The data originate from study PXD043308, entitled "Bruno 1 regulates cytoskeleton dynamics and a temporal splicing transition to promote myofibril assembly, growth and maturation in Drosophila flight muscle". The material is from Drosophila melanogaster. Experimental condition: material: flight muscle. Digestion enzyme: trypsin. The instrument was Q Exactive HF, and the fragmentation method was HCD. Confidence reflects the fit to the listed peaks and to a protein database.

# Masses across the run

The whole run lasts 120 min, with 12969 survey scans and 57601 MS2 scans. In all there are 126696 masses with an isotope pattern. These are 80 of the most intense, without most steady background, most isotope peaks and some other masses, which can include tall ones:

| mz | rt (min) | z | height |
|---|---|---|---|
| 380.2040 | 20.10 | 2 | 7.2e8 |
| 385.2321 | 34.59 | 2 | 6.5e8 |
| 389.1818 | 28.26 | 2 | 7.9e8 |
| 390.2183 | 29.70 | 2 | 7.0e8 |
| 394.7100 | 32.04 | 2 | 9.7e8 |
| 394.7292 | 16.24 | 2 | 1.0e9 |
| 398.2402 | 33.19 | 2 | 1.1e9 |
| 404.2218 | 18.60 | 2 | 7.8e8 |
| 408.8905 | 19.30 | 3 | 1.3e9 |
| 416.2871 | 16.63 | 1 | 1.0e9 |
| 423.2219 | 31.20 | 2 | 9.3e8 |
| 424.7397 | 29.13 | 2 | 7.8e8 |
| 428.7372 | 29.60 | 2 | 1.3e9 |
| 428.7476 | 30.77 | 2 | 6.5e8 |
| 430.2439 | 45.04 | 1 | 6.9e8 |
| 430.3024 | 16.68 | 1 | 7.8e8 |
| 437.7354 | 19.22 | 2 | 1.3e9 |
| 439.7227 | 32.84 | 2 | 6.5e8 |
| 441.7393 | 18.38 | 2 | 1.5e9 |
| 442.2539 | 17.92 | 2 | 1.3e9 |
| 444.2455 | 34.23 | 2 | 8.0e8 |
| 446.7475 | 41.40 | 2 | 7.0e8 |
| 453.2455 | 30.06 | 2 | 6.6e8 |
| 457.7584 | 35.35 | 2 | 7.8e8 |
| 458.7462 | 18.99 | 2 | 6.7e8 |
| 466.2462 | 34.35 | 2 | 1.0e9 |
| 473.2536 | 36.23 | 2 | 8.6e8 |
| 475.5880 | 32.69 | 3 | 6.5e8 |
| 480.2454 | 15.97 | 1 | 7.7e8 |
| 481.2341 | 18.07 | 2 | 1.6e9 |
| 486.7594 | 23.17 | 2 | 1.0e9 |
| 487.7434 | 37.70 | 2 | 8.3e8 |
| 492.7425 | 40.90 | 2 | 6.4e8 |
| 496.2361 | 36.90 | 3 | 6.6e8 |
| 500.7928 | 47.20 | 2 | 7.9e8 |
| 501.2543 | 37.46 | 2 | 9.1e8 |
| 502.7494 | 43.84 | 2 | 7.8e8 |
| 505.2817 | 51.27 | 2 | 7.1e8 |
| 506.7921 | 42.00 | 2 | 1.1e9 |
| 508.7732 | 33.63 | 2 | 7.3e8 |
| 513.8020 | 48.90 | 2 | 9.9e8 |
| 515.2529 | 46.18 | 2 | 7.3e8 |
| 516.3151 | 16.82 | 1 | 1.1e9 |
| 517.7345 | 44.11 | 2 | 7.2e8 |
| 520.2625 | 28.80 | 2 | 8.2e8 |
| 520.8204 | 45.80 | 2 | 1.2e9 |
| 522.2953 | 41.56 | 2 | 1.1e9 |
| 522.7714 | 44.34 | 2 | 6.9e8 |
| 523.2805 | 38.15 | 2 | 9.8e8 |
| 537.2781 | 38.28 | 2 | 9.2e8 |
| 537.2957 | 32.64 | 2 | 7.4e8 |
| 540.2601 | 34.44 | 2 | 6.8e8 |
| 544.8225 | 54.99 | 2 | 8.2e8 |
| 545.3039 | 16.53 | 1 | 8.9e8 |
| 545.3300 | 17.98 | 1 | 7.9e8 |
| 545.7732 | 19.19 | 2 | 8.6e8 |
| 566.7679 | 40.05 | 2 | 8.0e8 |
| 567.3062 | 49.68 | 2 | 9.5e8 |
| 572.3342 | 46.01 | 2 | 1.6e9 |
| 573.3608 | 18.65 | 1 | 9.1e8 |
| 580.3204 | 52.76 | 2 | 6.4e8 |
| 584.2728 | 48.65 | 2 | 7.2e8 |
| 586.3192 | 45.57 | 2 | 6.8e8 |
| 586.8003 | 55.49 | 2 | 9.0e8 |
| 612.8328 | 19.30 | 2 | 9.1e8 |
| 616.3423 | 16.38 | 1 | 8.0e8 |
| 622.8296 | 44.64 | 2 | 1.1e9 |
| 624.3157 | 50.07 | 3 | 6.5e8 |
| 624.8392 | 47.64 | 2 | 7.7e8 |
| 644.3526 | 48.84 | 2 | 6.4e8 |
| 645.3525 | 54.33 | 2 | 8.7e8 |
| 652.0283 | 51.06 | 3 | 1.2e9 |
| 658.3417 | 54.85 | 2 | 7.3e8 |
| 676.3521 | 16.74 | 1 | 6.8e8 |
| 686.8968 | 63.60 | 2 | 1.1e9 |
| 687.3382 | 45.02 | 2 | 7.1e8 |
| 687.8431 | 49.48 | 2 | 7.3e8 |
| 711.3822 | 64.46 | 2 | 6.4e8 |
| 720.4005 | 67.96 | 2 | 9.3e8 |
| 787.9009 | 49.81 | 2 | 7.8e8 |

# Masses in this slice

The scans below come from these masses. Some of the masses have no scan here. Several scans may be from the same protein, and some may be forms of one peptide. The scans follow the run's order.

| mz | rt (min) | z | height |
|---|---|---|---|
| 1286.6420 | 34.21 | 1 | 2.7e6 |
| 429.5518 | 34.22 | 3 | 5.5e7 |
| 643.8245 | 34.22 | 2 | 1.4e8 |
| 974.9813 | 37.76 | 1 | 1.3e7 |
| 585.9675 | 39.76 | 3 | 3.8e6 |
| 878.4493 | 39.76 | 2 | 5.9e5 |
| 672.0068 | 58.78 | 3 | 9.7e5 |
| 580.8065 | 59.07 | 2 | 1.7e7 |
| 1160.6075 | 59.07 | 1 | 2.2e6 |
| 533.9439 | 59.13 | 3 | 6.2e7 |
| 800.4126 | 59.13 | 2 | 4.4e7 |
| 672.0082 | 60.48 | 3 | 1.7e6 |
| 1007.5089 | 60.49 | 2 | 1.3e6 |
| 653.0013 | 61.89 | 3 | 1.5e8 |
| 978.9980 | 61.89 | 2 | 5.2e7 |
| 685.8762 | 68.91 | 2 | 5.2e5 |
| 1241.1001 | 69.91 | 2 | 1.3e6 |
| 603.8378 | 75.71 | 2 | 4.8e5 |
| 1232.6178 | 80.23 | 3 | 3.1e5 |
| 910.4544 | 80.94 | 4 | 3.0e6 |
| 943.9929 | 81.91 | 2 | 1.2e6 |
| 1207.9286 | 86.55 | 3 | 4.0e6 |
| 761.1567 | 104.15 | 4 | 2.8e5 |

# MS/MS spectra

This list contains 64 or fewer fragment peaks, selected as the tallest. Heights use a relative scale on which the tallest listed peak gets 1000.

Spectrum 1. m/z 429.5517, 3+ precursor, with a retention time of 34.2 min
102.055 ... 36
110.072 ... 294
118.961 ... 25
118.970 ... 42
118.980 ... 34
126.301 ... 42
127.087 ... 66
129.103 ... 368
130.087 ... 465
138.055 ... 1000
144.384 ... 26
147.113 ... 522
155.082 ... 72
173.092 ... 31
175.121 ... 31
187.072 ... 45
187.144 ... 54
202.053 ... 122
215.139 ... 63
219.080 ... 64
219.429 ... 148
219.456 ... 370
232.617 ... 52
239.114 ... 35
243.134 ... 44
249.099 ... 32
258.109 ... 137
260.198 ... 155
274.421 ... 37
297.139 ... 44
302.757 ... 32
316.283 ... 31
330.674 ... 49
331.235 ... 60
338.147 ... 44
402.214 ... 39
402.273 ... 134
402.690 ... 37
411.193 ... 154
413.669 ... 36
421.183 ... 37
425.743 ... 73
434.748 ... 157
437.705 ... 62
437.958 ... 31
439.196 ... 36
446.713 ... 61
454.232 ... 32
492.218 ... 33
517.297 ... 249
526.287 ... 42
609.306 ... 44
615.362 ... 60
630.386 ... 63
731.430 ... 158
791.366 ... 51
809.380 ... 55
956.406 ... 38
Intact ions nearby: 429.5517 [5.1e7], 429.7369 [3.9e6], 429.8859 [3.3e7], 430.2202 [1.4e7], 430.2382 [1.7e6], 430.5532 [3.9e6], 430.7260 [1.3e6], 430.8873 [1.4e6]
Peak annotations: 147.11 -> y1 | 130.09 -> y1-17 | 129.10 -> y1-18 | 110.07 -> imm. H | 517.30 -> y5 | 731.43 -> y7 | 434.75 -> y8^2+ | 260.20 -> y2 | 258.11 -> int DAA | 402.27 -> y4 | 425.74 -> y8-18^2+ | 155.08 -> b2-64 | 219.08 -> b2 | 630.39 -> y6 | 331.24 -> y3 | 338.15 -> int AEH | 956.41 -> b9 | 102.06 -> imm. E | 439.20 -> int AEHT | 492.22 -> b5-64
Candidate peptides:
1. AM[Oxidation]AEHTIDAAIK, 0.99

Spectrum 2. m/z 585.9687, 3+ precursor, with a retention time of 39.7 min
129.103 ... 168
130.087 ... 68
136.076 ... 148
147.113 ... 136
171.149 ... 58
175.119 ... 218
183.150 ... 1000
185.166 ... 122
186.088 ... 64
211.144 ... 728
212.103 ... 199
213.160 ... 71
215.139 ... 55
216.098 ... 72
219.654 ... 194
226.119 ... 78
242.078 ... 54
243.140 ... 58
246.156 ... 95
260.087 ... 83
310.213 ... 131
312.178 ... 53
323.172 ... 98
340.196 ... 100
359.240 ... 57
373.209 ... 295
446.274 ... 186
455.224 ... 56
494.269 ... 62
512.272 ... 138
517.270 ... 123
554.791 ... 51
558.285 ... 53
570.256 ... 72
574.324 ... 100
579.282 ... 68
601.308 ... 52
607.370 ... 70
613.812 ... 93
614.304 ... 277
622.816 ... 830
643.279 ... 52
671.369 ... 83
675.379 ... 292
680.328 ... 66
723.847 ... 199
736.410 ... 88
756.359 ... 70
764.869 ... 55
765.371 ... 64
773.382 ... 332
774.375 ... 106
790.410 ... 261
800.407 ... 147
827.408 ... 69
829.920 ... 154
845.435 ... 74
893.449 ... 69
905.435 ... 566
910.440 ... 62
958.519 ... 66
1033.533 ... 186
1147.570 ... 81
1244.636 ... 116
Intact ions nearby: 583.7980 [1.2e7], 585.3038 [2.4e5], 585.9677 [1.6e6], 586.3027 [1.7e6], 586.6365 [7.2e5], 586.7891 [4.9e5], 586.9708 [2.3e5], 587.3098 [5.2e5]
Peak annotations: 183.15 -> a2 | 622.82 -> y11^2+ | 211.14 -> b2 | 905.44 -> y8 | 773.38 -> y14^2+ | 675.38 -> y6 | 614.30 -> y11-17^2+ | 790.41 -> y7 | 175.12 -> y1 | 212.10 -> int PN | 723.85 -> y13^2+ | 1033.53 -> y9 | 446.27 -> y4 | 829.92 -> y15^2+ | 512.27 -> b5 | 310.21 -> b3 | 517.27 -> y9^2+ | 185.17 -> int LV-28 | 1244.64 -> y11 | 340.20 -> int PNK | 246.16 -> y2 | 613.81 -> y11-18^2+ | 1147.57 -> y10 | 570.26 -> int PNKDD | 216.10 -> int QS | 213.16 -> int LV | 680.33 -> y12^2+ | 765.37 -> y14-17^2+ isotope | 359.24 -> y3 | 455.22 -> int DPNK | 764.87 -> y14-17^2+
Candidate peptides:
1. PLVSDPNKDDTQSLAR, 0.99

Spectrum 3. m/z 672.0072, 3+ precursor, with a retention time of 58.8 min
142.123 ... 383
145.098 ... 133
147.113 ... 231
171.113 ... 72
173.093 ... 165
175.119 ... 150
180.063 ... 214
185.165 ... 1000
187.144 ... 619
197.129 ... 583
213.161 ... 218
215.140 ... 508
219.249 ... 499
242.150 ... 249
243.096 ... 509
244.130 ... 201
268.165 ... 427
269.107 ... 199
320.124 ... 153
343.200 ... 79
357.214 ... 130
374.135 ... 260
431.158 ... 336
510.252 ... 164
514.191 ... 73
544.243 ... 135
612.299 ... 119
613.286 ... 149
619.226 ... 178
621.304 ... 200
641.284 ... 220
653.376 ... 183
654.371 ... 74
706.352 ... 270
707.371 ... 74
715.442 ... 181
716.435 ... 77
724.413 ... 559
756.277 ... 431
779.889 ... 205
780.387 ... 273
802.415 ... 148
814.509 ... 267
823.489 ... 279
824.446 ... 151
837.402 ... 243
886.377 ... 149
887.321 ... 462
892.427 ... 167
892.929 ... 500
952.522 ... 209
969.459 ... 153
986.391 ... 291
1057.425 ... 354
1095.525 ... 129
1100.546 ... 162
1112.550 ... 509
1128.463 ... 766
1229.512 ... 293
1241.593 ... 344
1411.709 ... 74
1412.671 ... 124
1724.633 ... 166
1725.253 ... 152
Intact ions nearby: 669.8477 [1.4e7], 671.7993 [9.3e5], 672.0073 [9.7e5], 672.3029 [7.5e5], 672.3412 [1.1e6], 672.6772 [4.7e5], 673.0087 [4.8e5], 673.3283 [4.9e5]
Peak annotations: 185.17 -> a2 | 724.41 -> y6 | 1112.55 -> y9 | 892.93 -> y15-17^2+ | 1241.59 -> y10 | 823.49 -> y7 | 780.39 -> y13^2+ isotope | 706.35 -> y12^2+ | 837.40 -> y14^2+ | 147.11 -> y1 | 213.16 -> b2 | 952.52 -> y8 | 779.89 -> y13^2+ | 621.30 -> y10^2+ | 653.38 -> y5 | 892.43 -> y15-18^2+ | 320.12 -> int DFG | 1095.53 -> y9-17 | 612.30 -> y10-18^2+ | 1411.71 -> y12
Candidate peptides:
1. LVQDFGLEC[Carbamidomethyl]EVAQH[Carbamidomethyl]LAK, 0.70

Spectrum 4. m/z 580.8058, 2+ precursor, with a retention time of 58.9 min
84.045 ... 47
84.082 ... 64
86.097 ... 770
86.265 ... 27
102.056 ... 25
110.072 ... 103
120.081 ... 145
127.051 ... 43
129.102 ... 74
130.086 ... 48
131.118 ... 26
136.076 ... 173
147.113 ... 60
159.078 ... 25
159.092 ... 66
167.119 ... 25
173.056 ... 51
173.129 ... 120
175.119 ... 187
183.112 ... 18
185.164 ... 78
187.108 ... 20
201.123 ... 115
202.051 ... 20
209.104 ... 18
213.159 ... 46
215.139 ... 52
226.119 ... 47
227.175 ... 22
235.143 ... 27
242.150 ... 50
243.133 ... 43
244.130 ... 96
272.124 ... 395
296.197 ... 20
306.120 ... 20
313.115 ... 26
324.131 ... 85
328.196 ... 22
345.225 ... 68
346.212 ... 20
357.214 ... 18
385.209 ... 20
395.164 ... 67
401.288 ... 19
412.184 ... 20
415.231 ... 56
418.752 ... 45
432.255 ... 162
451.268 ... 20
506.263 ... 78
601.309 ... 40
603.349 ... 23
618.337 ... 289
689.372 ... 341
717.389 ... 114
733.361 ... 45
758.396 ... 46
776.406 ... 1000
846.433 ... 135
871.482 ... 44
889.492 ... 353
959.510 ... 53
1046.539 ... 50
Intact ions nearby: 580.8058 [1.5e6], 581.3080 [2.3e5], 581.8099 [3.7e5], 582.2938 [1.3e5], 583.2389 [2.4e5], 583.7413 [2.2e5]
Peak annotations: 776.41 -> y7 | 86.10 -> imm. L/I | 272.12 -> b3 | 889.49 -> y8 | 689.37 -> y6 | 618.34 -> y5 | 175.12 -> y1 | 432.26 -> y4 | 173.13 -> int LS-28 | 201.12 -> int LS | 244.13 -> a3 | 185.16 -> int VL-28 | 345.23 -> y3 | 159.09 -> imm. W | 415.23 -> y4-17 | 173.06 -> b2 | 758.40 -> y7-18 | 213.16 -> int VL | 871.48 -> y8-18 | 601.31 -> y5-17 | 159.08 -> int SA | 328.20 -> y3-17 | 385.21 -> b4 | 183.11 -> int LS-18 | 357.21 -> a4
Candidate peptides:
1. GDVLSAWSGIR, 0.99

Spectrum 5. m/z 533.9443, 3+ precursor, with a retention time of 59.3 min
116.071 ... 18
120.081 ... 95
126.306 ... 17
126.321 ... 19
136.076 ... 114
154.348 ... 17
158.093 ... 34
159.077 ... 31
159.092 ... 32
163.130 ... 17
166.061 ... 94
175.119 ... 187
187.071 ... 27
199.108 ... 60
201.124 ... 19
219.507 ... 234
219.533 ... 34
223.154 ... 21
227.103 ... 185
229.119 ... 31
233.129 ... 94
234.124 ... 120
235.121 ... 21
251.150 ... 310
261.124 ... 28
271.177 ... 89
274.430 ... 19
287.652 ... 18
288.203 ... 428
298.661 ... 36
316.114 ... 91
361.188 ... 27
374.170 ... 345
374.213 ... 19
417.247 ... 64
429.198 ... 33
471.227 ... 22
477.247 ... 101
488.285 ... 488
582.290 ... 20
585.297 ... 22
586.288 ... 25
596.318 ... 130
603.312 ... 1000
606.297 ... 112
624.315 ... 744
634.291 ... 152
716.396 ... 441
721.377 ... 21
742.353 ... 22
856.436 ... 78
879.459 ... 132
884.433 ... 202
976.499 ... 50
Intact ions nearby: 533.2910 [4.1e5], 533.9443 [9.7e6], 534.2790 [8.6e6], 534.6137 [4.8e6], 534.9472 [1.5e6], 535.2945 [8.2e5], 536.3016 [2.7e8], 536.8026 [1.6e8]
Peak annotations: 603.31 -> y5 | 624.32 -> b5 | 488.29 -> y4 | 716.40 -> y6 | 288.20 -> y2 | 374.17 -> int PEF | 251.15 -> b2 | 884.43 -> b7 | 175.12 -> y1 | 227.10 -> int PE | 634.29 -> int PEFPY | 879.46 -> y7 | 596.32 -> a5 | 136.08 -> imm. Y | 477.25 -> b4 | 120.08 -> imm. F | 233.13 -> int PY-28 | 316.11 -> int DAE | 271.18 -> y2-17 | 856.44 -> a7 | 417.25 -> y3 | 199.11 -> int PE-28 | 158.09 -> y1-17 | 429.20 -> int IDAE | 159.08 -> int DA-28 | 229.12 -> int ID | 261.12 -> int PY | 187.07 -> int DA | 361.19 -> b6^2+ | 586.29 -> y5-17 | 471.23 -> int PEFP | 585.30 -> y5-18 | 223.15 -> a2 | 235.12 -> int HP | 201.12 -> int ID-28
Candidate peptides:
1. IHPEFPYIDAEIR, 0.99

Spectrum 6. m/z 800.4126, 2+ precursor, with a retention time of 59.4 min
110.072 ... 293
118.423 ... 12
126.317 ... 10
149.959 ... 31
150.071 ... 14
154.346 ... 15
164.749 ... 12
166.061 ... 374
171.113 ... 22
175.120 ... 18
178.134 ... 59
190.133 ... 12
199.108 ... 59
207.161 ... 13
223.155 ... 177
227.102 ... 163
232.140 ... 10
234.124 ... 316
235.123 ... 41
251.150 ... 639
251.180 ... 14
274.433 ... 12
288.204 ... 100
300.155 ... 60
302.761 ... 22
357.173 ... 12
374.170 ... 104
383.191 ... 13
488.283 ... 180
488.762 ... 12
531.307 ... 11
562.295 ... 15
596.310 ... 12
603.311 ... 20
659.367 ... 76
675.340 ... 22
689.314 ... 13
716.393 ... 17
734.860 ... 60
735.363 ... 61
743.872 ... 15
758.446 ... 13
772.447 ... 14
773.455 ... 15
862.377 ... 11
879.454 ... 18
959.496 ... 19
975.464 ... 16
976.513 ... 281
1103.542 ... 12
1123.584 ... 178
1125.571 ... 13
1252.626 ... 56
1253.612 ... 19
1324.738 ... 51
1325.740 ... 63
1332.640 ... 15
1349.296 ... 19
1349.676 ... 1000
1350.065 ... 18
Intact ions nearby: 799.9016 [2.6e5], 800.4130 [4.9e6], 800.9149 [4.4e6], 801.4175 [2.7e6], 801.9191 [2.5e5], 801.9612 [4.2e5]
The same neutral mass as scan 5, in a different charge state and at about the same time. The peaks in common include that scan's b2, y1, y2, y4, y5, y6 and y7.
Peak annotations: 1349.68 -> y11 | 251.15 -> b2 | 110.07 -> imm. H | 976.51 -> y8 | 488.28 -> y4 | 1123.58 -> y9 | 223.16 -> a2 | 227.10 -> int PE | 374.17 -> int PEF | 288.20 -> y2 | 735.36 -> y12-17^2+ | 734.86 -> y12-18^2+ | 300.16 -> int IDA | 199.11 -> int PE-28 | 1252.63 -> y10 | 675.34 -> y11^2+ | 603.31 -> y5 | 959.50 -> y8-17 | 175.12 -> y1 | 879.45 -> y7 | 716.39 -> y6 | 562.30 -> y9^2+ | 743.87 -> y12^2+ | 1332.64 -> y11-17 | 689.31 -> int PYIDAE | 488.76 -> y8^2+
Candidate peptides:
1. IHPEFPYIDAEIR, 0.99

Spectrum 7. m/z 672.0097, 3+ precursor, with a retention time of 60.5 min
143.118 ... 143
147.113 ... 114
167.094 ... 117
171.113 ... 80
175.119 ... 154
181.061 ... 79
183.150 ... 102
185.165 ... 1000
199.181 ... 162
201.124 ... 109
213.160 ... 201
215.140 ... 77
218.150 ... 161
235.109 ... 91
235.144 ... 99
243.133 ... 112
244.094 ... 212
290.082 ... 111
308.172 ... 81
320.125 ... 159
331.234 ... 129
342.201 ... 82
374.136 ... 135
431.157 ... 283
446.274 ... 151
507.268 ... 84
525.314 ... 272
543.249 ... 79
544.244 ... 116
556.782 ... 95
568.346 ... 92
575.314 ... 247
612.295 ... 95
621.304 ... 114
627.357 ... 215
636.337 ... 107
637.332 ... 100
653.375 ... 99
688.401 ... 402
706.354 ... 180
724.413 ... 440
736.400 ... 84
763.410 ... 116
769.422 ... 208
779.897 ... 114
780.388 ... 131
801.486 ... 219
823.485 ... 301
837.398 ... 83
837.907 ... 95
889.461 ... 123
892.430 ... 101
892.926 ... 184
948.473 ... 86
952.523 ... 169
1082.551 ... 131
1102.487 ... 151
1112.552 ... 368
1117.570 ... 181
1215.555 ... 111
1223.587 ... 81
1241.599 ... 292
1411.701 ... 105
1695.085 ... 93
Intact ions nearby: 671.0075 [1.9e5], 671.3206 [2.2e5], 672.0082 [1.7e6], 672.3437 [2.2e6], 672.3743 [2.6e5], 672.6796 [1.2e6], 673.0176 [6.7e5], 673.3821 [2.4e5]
Peak annotations: 185.17 -> a2 | 724.41 -> y6 | 1112.55 -> y9 | 823.49 -> y7 | 1241.60 -> y10 | 525.31 -> y4 | 244.09 -> int QD | 213.16 -> b2 | 892.93 -> y15-17^2+ | 706.35 -> y12^2+ | 952.52 -> y8 | 218.15 -> y2 | 320.13 -> int DFG | 143.12 -> int GL-28 | 331.23 -> y3 | 779.90 -> y13^2+ | 147.11 -> y1 | 621.30 -> y10^2+ | 243.13 -> int LE | 290.08 -> int EC[Carbamidomethyl] | 201.12 -> y2-17 | 1411.70 -> y12 | 892.43 -> y15-18^2+ | 653.38 -> y5 | 556.78 -> y9^2+ | 612.30 -> y10-18^2+ | 837.91 -> y14^2+ isotope | 507.27 -> int AQH[Carbamidomethyl]L | 837.40 -> y14^2+ | 1223.59 -> y10-18 | 308.17 -> int H[Carbamidomethyl]L | 171.11 -> int GL | 215.14 -> int LE-28
Candidate peptides:
1. LVQDFGLEC[Carbamidomethyl]EVAQH[Carbamidomethyl]LAK, 0.90

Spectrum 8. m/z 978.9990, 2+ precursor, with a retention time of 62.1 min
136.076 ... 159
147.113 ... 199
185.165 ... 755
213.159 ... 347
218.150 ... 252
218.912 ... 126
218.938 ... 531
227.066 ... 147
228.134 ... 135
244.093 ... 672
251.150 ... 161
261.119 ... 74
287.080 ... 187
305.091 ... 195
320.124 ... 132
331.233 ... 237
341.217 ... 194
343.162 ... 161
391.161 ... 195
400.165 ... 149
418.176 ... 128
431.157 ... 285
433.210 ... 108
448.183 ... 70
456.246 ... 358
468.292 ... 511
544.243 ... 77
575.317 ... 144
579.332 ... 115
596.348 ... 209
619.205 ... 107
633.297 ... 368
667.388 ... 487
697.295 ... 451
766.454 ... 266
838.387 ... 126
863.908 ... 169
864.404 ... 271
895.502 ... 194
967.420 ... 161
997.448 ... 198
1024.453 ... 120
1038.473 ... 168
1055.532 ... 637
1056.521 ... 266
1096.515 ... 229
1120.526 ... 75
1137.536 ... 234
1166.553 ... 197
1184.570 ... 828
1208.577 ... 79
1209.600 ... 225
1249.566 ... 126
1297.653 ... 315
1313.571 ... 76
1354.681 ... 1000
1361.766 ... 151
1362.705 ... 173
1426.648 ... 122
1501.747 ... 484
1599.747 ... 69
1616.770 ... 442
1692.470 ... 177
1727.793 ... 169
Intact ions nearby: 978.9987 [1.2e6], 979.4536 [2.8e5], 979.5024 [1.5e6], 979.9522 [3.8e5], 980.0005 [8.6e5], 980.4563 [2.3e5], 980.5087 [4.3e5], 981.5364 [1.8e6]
Relative to scan 7, the neutral mass is about 57.02 Da lighter. The peaks in common include scan 7's b2, y1, y2 and y3. Moved by the same mass: that scan's y4 to 468.29, y5 to 596.35, y6 to 667.39, y7 to 766.45, y8 to 895.50.
Peak annotations: 1354.68 -> y12 | 1184.57 -> y10 | 185.17 -> a2 | 244.09 -> int QD | 1055.53 -> y9 | 468.29 -> y4 | 667.39 -> y6 | 1501.75 -> y13 | 1616.77 -> y14 | 456.25 -> b4 | 213.16 -> b2 | 1297.65 -> y11 | 864.40 -> y15-17^2+ | 766.45 -> y7 | 218.15 -> y2 | 331.23 -> y3 | 596.35 -> y5 | 147.11 -> y1 | 1166.55 -> y10-18 | 391.16 -> int QDF | 341.22 -> b3 | 895.50 -> y8 | 863.91 -> y15-18^2+ | 1727.79 -> y15-17 | 343.16 -> int VQD | 251.15 -> int HL | 228.13 -> int VQ | 320.12 -> int DFG | 433.21 -> int DFGL | 448.18 -> int QDFG | 1599.75 -> y14-17
Candidate peptides:
1. LVQDFGLEC[Carbamidomethyl]EVAQHLAK, 0.99
Probable co-eluting peptide: C[Carbamidomethyl]GSIILESTALDPDM[Oxidation]YR/2 at m/z 978.96, with 305.09 -> b3 | 418.18 -> b4 | 697.30 -> y5 | 1313.57 -> y11 | 1426.65 -> y12

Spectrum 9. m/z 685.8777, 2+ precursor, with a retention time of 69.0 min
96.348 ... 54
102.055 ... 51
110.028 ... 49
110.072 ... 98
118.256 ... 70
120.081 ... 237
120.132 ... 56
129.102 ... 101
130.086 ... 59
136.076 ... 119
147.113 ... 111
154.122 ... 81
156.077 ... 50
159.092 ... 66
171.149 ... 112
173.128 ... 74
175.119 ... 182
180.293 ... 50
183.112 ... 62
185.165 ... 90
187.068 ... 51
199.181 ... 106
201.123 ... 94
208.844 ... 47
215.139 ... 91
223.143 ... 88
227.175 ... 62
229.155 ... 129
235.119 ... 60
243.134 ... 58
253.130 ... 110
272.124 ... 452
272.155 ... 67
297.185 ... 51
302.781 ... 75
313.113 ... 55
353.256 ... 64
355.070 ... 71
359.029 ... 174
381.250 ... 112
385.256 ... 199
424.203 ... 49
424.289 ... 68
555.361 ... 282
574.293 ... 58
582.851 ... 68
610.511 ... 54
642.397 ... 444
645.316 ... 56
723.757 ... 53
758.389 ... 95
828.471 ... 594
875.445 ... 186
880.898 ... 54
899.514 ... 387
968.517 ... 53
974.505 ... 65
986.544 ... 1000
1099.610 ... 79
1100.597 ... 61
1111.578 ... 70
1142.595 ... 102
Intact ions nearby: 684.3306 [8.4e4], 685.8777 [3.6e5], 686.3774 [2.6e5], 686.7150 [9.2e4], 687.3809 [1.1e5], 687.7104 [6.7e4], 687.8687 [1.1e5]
Compared with scan 4, the neutral mass is about 210.14 Da heavier. The peaks in common include that scan's b3. Shifted by that mass: that scan's y1 to 385.26 (y3 here), y3 to 555.36 (y5 here), y4 to 642.40 (y6 here), y5 to 828.47 (y7 here), y6 to 899.51 (y8 here).
Peak annotations: 986.54 -> y9 | 828.47 -> y7 | 272.12 -> b3 | 642.40 -> y6 | 899.51 -> y8 | 555.36 -> y5 | 385.26 -> y3 | 229.16 -> y2 | 1142.60 -> b11 | 201.12 -> int LS | 173.13 -> int LS-28 | 159.09 -> imm. W | 183.11 -> int LS-18
Candidate peptides:
1. GDVLSAWSGIRPL, 0.99

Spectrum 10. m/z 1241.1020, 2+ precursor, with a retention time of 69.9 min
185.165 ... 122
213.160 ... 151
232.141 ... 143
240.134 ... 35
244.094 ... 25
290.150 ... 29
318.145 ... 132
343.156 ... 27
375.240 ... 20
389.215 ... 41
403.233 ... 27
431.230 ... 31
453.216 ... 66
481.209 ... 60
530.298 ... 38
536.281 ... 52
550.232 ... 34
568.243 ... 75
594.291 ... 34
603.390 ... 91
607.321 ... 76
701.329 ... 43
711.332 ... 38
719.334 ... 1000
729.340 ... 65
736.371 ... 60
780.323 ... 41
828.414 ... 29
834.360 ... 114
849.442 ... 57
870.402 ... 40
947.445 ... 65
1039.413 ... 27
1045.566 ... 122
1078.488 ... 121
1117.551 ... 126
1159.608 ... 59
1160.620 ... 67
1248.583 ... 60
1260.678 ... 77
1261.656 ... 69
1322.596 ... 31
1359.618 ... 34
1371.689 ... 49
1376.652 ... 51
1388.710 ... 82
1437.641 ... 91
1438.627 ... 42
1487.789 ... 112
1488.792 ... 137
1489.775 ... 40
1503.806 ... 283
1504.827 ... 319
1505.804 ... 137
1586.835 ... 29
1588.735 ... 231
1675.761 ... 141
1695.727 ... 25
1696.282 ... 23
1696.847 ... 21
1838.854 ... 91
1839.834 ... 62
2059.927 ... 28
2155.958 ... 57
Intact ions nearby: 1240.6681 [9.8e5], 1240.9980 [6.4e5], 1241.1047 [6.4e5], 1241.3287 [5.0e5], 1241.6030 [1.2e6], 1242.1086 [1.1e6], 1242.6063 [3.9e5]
Peak annotations: 719.33 -> y7 | 1588.74 -> y15 | 213.16 -> b2 | 232.14 -> y2 | 1675.76 -> y16 | 318.15 -> int PGY | 1117.55 -> y11 | 185.17 -> a2 | 1078.49 -> y20^2+ | 834.36 -> y8 | 568.24 -> int PGYYS | 947.45 -> y9 | 481.21 -> int PGYY | 1248.58 -> y12 | 2155.96 -> y20 | 1376.65 -> y13 | 701.33 -> y7-18 | 1359.62 -> y13-17 | 431.23 -> int LPGY | 244.09 -> int DQ
Candidate peptides:
1. IVLPGYYSPDQMGLLDPSTSDGR, 0.99

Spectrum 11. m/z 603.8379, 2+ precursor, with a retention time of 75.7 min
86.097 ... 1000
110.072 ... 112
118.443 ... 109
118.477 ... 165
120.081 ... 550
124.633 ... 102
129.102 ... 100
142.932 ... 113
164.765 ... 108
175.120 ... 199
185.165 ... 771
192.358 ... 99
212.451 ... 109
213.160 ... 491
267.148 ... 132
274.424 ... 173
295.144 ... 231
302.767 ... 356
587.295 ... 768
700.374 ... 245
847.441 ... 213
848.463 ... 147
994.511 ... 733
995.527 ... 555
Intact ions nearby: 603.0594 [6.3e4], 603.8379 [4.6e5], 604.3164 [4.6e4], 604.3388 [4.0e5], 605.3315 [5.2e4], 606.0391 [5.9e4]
Peak annotations: 86.10 -> imm. L/I | 185.17 -> a2 | 587.30 -> y4 | 994.51 -> y7 | 120.08 -> imm. F | 213.16 -> b2 | 700.37 -> y5 | 295.14 -> int FF | 847.44 -> y6 | 175.12 -> y1 | 267.15 -> int FF-28
Candidate peptides:
1. VIFFLPWQ[Deamidated]R, 0.95

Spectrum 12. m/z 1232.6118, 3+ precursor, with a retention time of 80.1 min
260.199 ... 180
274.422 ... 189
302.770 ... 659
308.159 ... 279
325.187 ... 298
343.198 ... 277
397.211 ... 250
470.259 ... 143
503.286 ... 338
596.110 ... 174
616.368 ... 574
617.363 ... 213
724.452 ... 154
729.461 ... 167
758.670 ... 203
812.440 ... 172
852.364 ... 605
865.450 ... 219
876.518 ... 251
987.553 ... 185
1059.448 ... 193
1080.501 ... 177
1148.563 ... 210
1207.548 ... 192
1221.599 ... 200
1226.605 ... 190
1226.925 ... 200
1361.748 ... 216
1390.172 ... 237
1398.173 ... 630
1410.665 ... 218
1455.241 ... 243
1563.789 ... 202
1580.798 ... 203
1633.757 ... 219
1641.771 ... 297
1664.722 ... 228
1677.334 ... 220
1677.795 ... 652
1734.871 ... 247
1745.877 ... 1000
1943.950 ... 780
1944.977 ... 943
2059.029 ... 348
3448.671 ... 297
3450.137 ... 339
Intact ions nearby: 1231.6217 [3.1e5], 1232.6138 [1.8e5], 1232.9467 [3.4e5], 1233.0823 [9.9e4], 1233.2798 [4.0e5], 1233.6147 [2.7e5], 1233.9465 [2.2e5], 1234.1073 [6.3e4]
Peak annotations: 1745.88 -> y14 | 1398.17 -> y23^2+ | 616.37 -> y5 | 503.29 -> y4 | 325.19 -> b3-18 | 3448.67 -> y30-18 | 1641.77 -> y28^2+ | 343.20 -> b3 | 876.52 -> y7 | 397.21 -> b4-17 | 1677.33 -> y29^2+ | 1410.67 -> b25^2+ | 1361.75 -> y11 | 1148.56 -> y19^2+ | 1226.93 -> prec-17^3+ | 1226.61 -> prec-18^3+ | 987.55 -> y8-17 | 260.20 -> y2 | 729.46 -> y6 | 470.26 -> int ILNE
Candidate peptides:
1. QTIAGTTDLPC[Carbamidomethyl]EITHNPTPTE[Carbamidomethyl]DEIQFILNEIK, 0.30

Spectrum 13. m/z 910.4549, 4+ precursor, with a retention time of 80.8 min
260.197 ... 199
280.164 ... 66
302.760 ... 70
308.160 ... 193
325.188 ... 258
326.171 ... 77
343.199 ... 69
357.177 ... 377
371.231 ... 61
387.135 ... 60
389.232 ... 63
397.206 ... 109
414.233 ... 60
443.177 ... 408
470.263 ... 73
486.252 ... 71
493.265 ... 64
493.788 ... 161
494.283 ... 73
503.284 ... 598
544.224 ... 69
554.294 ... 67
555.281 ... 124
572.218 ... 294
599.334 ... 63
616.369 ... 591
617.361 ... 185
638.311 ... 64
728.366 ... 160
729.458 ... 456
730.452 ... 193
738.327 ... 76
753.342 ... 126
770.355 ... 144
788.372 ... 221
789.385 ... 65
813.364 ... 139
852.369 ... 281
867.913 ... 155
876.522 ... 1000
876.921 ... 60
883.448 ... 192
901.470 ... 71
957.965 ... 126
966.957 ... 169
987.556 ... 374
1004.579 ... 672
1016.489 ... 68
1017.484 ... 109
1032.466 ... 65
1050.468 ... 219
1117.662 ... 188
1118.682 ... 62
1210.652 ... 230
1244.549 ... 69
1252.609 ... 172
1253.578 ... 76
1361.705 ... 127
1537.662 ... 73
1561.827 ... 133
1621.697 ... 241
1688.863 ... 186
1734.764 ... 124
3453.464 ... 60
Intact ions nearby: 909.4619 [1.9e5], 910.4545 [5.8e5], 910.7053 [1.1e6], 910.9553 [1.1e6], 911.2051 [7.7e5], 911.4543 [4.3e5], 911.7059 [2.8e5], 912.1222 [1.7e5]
Peak annotations: 876.52 -> y7 | 1004.58 -> y8 | 503.28 -> y4 | 616.37 -> y5 | 729.46 -> y6 | 443.18 -> int PTED | 357.18 -> int LNE | 987.56 -> y8-17 | 572.22 -> int PTEDE | 325.19 -> b3-18 | 788.37 -> b8 | 260.20 -> y2 | 883.45 -> b9-18 | 1117.66 -> y9 | 1688.86 -> y14 | 966.96 -> b18-18^2+ | 493.79 -> y8-18^2+ | 867.91 -> b16-18^2+ | 770.36 -> b8-18 | 1361.71 -> y11 | 555.28 -> b6-17 | 397.21 -> b4-17 | 326.17 -> b3-17 | 738.33 -> int PC[Carbamidomethyl]EITH | 470.26 -> int ILNE | 494.28 -> y8-17^2+ | 486.25 -> y4-17 | 901.47 -> b9 | 343.20 -> b3 | 554.29 -> b6-18 | 389.23 -> y3 | 599.33 -> y5-17 | 371.23 -> y3-18 | 414.23 -> b4 | 387.14 -> int PC[Carbamidomethyl]E | 876.92 -> b16^2+
Candidate peptides:
1. QTIAGTTDLPC[Carbamidomethyl]EITHNPTPTEDEIQFILNEIK, 0.90

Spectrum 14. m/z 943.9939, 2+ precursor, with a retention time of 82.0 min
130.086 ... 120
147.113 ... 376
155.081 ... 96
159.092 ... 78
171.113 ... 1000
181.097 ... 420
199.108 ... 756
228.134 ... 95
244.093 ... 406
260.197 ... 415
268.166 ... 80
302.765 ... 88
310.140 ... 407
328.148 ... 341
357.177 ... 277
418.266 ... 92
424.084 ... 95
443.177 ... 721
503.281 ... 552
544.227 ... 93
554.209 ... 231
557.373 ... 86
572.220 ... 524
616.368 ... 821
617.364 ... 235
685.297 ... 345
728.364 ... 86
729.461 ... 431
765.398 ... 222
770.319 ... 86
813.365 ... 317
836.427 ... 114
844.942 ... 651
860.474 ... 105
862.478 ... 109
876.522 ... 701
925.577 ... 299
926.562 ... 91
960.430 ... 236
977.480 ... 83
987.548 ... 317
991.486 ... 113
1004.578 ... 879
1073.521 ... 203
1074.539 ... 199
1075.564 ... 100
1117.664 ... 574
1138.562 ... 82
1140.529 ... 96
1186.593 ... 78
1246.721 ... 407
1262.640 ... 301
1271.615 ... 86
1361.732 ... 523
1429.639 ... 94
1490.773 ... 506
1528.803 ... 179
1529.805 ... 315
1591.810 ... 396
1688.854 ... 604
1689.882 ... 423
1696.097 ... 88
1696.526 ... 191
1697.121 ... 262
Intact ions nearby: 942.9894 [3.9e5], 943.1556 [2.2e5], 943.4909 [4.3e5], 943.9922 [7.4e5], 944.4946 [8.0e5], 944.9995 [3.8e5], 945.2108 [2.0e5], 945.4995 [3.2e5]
Against scan 13, the neutral mass is about 1751.82 Da lighter. Shared peaks include scan 13's y4, y5, y6, y7, y8, y9, y11 and y14.
Peak annotations: 171.11 -> a2 | 1004.58 -> y8 | 616.37 -> y5 | 199.11 -> b2 | 443.18 -> int PTED | 876.52 -> y7 | 844.94 -> y14^2+ | 1688.85 -> y14 | 1117.66 -> y9 | 503.28 -> y4 | 572.22 -> int PTEDE | 1361.73 -> y11 | 1490.77 -> y12 | 729.46 -> y6 | 181.10 -> b2-18 | 260.20 -> y2 | 310.14 -> int PTE-18 | 244.09 -> int NE | 1591.81 -> y13 | 147.11 -> y1 | 328.15 -> int PTE | 987.55 -> y8-17 | 357.18 -> int LNE | 130.09 -> y1-17 | 836.43 -> y14-17^2+ | 1140.53 -> b10-18 | 228.13 -> int LN | 1271.62 -> b11 | 770.32 -> b7 | 268.17 -> a3
Candidate peptides:
1. PTPTEDEIQFILNEIK, 0.99

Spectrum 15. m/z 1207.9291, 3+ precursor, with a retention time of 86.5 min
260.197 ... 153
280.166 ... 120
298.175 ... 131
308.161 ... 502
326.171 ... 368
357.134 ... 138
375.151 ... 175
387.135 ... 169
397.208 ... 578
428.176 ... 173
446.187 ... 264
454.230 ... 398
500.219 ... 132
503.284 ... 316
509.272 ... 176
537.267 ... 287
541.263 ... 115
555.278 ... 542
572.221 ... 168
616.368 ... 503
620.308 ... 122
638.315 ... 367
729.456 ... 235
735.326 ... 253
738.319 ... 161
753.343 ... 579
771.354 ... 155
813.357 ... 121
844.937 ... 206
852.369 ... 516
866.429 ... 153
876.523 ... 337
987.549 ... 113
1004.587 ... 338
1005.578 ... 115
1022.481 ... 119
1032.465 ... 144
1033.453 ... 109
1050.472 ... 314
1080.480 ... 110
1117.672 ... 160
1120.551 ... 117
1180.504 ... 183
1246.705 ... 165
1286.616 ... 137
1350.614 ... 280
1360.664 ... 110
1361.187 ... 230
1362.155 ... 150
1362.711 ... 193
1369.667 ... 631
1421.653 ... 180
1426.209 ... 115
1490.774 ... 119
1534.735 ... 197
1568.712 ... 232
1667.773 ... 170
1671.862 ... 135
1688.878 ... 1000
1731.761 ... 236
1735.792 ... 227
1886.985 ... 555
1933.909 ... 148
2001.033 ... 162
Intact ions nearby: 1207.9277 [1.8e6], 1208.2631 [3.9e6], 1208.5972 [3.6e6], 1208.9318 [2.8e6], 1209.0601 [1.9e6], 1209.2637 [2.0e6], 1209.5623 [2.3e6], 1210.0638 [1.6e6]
Compared with scan 13, the neutral mass is about 17.03 Da lighter. Recurring here: scan 13's y2, y4, y5, y6, y7, y8, y9 and y14. Shifted by that mass: that scan's b3 to 326.17, b4 to 397.21, b8 to 771.35.
Peak annotations: 1688.88 -> y14 | 1369.67 -> y23^2+ | 753.34 -> b8-18 | 397.21 -> b4 | 1886.99 -> y16 | 555.28 -> b6 | 616.37 -> y5 | 308.16 -> b3-18 | 454.23 -> b5 | 326.17 -> b3 | 638.32 -> b7-18 | 1004.59 -> y8 | 876.52 -> y7 | 503.28 -> y4 | 537.27 -> b6-18 | 729.46 -> y6 | 1735.79 -> b16 | 844.94 -> y14^2+ | 375.15 -> int GTTD | 387.14 -> int PC[Carbamidomethyl]E | 572.22 -> int PTEDE | 1246.71 -> y10 | 2001.03 -> y17 | 1117.67 -> y9 | 771.35 -> b8 | 260.20 -> y2 | 866.43 -> b9-18 | 1933.91 -> b18 | 1671.86 -> y14-17 | 500.22 -> int LPC[Carbamidomethyl]E | 298.18 -> a3 | 1490.77 -> y12 | 1426.21 -> y24^2+ | 987.55 -> y8-17 | 1360.66 -> y23-18^2+
Candidate peptides:
1. [Gln->pyro-Glu]-QTIAGTTDLPC[Carbamidomethyl]EITHNPTPTEDEIQFILNEIK, 0.99

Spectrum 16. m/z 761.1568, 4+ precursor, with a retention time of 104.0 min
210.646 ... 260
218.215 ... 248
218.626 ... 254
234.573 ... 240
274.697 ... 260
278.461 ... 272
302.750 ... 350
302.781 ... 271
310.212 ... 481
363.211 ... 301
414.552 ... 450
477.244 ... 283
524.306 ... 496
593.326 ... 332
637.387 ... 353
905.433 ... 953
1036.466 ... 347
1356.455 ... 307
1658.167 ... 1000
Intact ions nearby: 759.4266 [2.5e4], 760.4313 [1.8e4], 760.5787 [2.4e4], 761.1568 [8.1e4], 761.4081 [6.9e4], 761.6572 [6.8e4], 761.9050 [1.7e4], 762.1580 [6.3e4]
Peak annotations: 905.43 -> y8 | 524.31 -> int PVIVD | 310.21 -> int LPV | 1036.47 -> y9 | 477.24 -> y4
Candidate peptides:
1. LAFLNVQAAQEALPVIVDIMGEELGWSK, 0.60

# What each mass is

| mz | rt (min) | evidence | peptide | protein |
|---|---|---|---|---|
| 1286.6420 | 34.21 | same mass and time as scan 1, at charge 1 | AM[Oxidation]AEHTIDAAIK | Gpo1 |
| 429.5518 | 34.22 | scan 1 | AM[Oxidation]AEHTIDAAIK | Gpo1 |
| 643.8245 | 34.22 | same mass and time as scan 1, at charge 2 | AM[Oxidation]AEHTIDAAIK | Gpo1 |
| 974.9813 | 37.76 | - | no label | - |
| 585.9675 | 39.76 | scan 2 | PLVSDPNKDDTQSLAR | Gpo1 |
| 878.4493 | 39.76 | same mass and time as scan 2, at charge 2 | PLVSDPNKDDTQSLAR | Gpo1 |
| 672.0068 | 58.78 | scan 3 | LVQDFGLEC[Carbamidomethyl]EVAQH[Carbamidomethyl]LAK (uncertain) | Gpo1, if the peptide is right |
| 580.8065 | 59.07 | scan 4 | GDVLSAWSGIR | Gpo1 |
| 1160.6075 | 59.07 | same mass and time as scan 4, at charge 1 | GDVLSAWSGIR | Gpo1 |
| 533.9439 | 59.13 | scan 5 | IHPEFPYIDAEIR | Gpo1 |
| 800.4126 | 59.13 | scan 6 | IHPEFPYIDAEIR | Gpo1 |
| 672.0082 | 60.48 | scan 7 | LVQDFGLEC[Carbamidomethyl]EVAQH[Carbamidomethyl]LAK | Gpo1 |
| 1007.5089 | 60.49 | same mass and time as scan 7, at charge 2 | LVQDFGLEC[Carbamidomethyl]EVAQH[Carbamidomethyl]LAK | Gpo1 |
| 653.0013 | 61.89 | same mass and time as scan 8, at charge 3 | LVQDFGLEC[Carbamidomethyl]EVAQHLAK | Gpo1 |
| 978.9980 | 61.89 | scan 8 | LVQDFGLEC[Carbamidomethyl]EVAQHLAK | Gpo1 |
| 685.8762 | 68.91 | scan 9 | GDVLSAWSGIRPL | Gpo1 |
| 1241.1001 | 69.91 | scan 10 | IVLPGYYSPDQMGLLDPSTSDGR | Gpo1 |
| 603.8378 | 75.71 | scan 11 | VIFFLPWQ[Deamidated]R | Gpo1 |
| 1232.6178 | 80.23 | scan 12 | QTIAGTTDLPC[Carbamidomethyl]EITHNPTPTE[Carbamidomethyl]DEIQFILNEIK (only a guess) | Gpo1, if the peptide is right |
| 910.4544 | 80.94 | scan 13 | QTIAGTTDLPC[Carbamidomethyl]EITHNPTPTEDEIQFILNEIK | Gpo1 |
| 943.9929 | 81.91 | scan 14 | PTPTEDEIQFILNEIK | Gpo1 |
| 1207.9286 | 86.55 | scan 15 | [Gln->pyro-Glu]-QTIAGTTDLPC[Carbamidomethyl]EITHNPTPTEDEIQFILNEIK | Gpo1 |
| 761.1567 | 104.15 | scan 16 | LAFLNVQAAQEALPVIVDIMGEELGWSK (uncertain) | Gpo1, if the peptide is right |

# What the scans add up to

- Scans 1, 2, 4, 5, 6, 7, 8, 9, 10, 11, 13, 14 and 15: 10 peptides of Glycerol-3-phosphate dehydrogenase (Gpo1, Q7K569). These scans cover residues 310-373, 385-411, 435-446, 478-494 and 521-533 of its 724 residues. Scans 3, 12 and 16 may belong here too.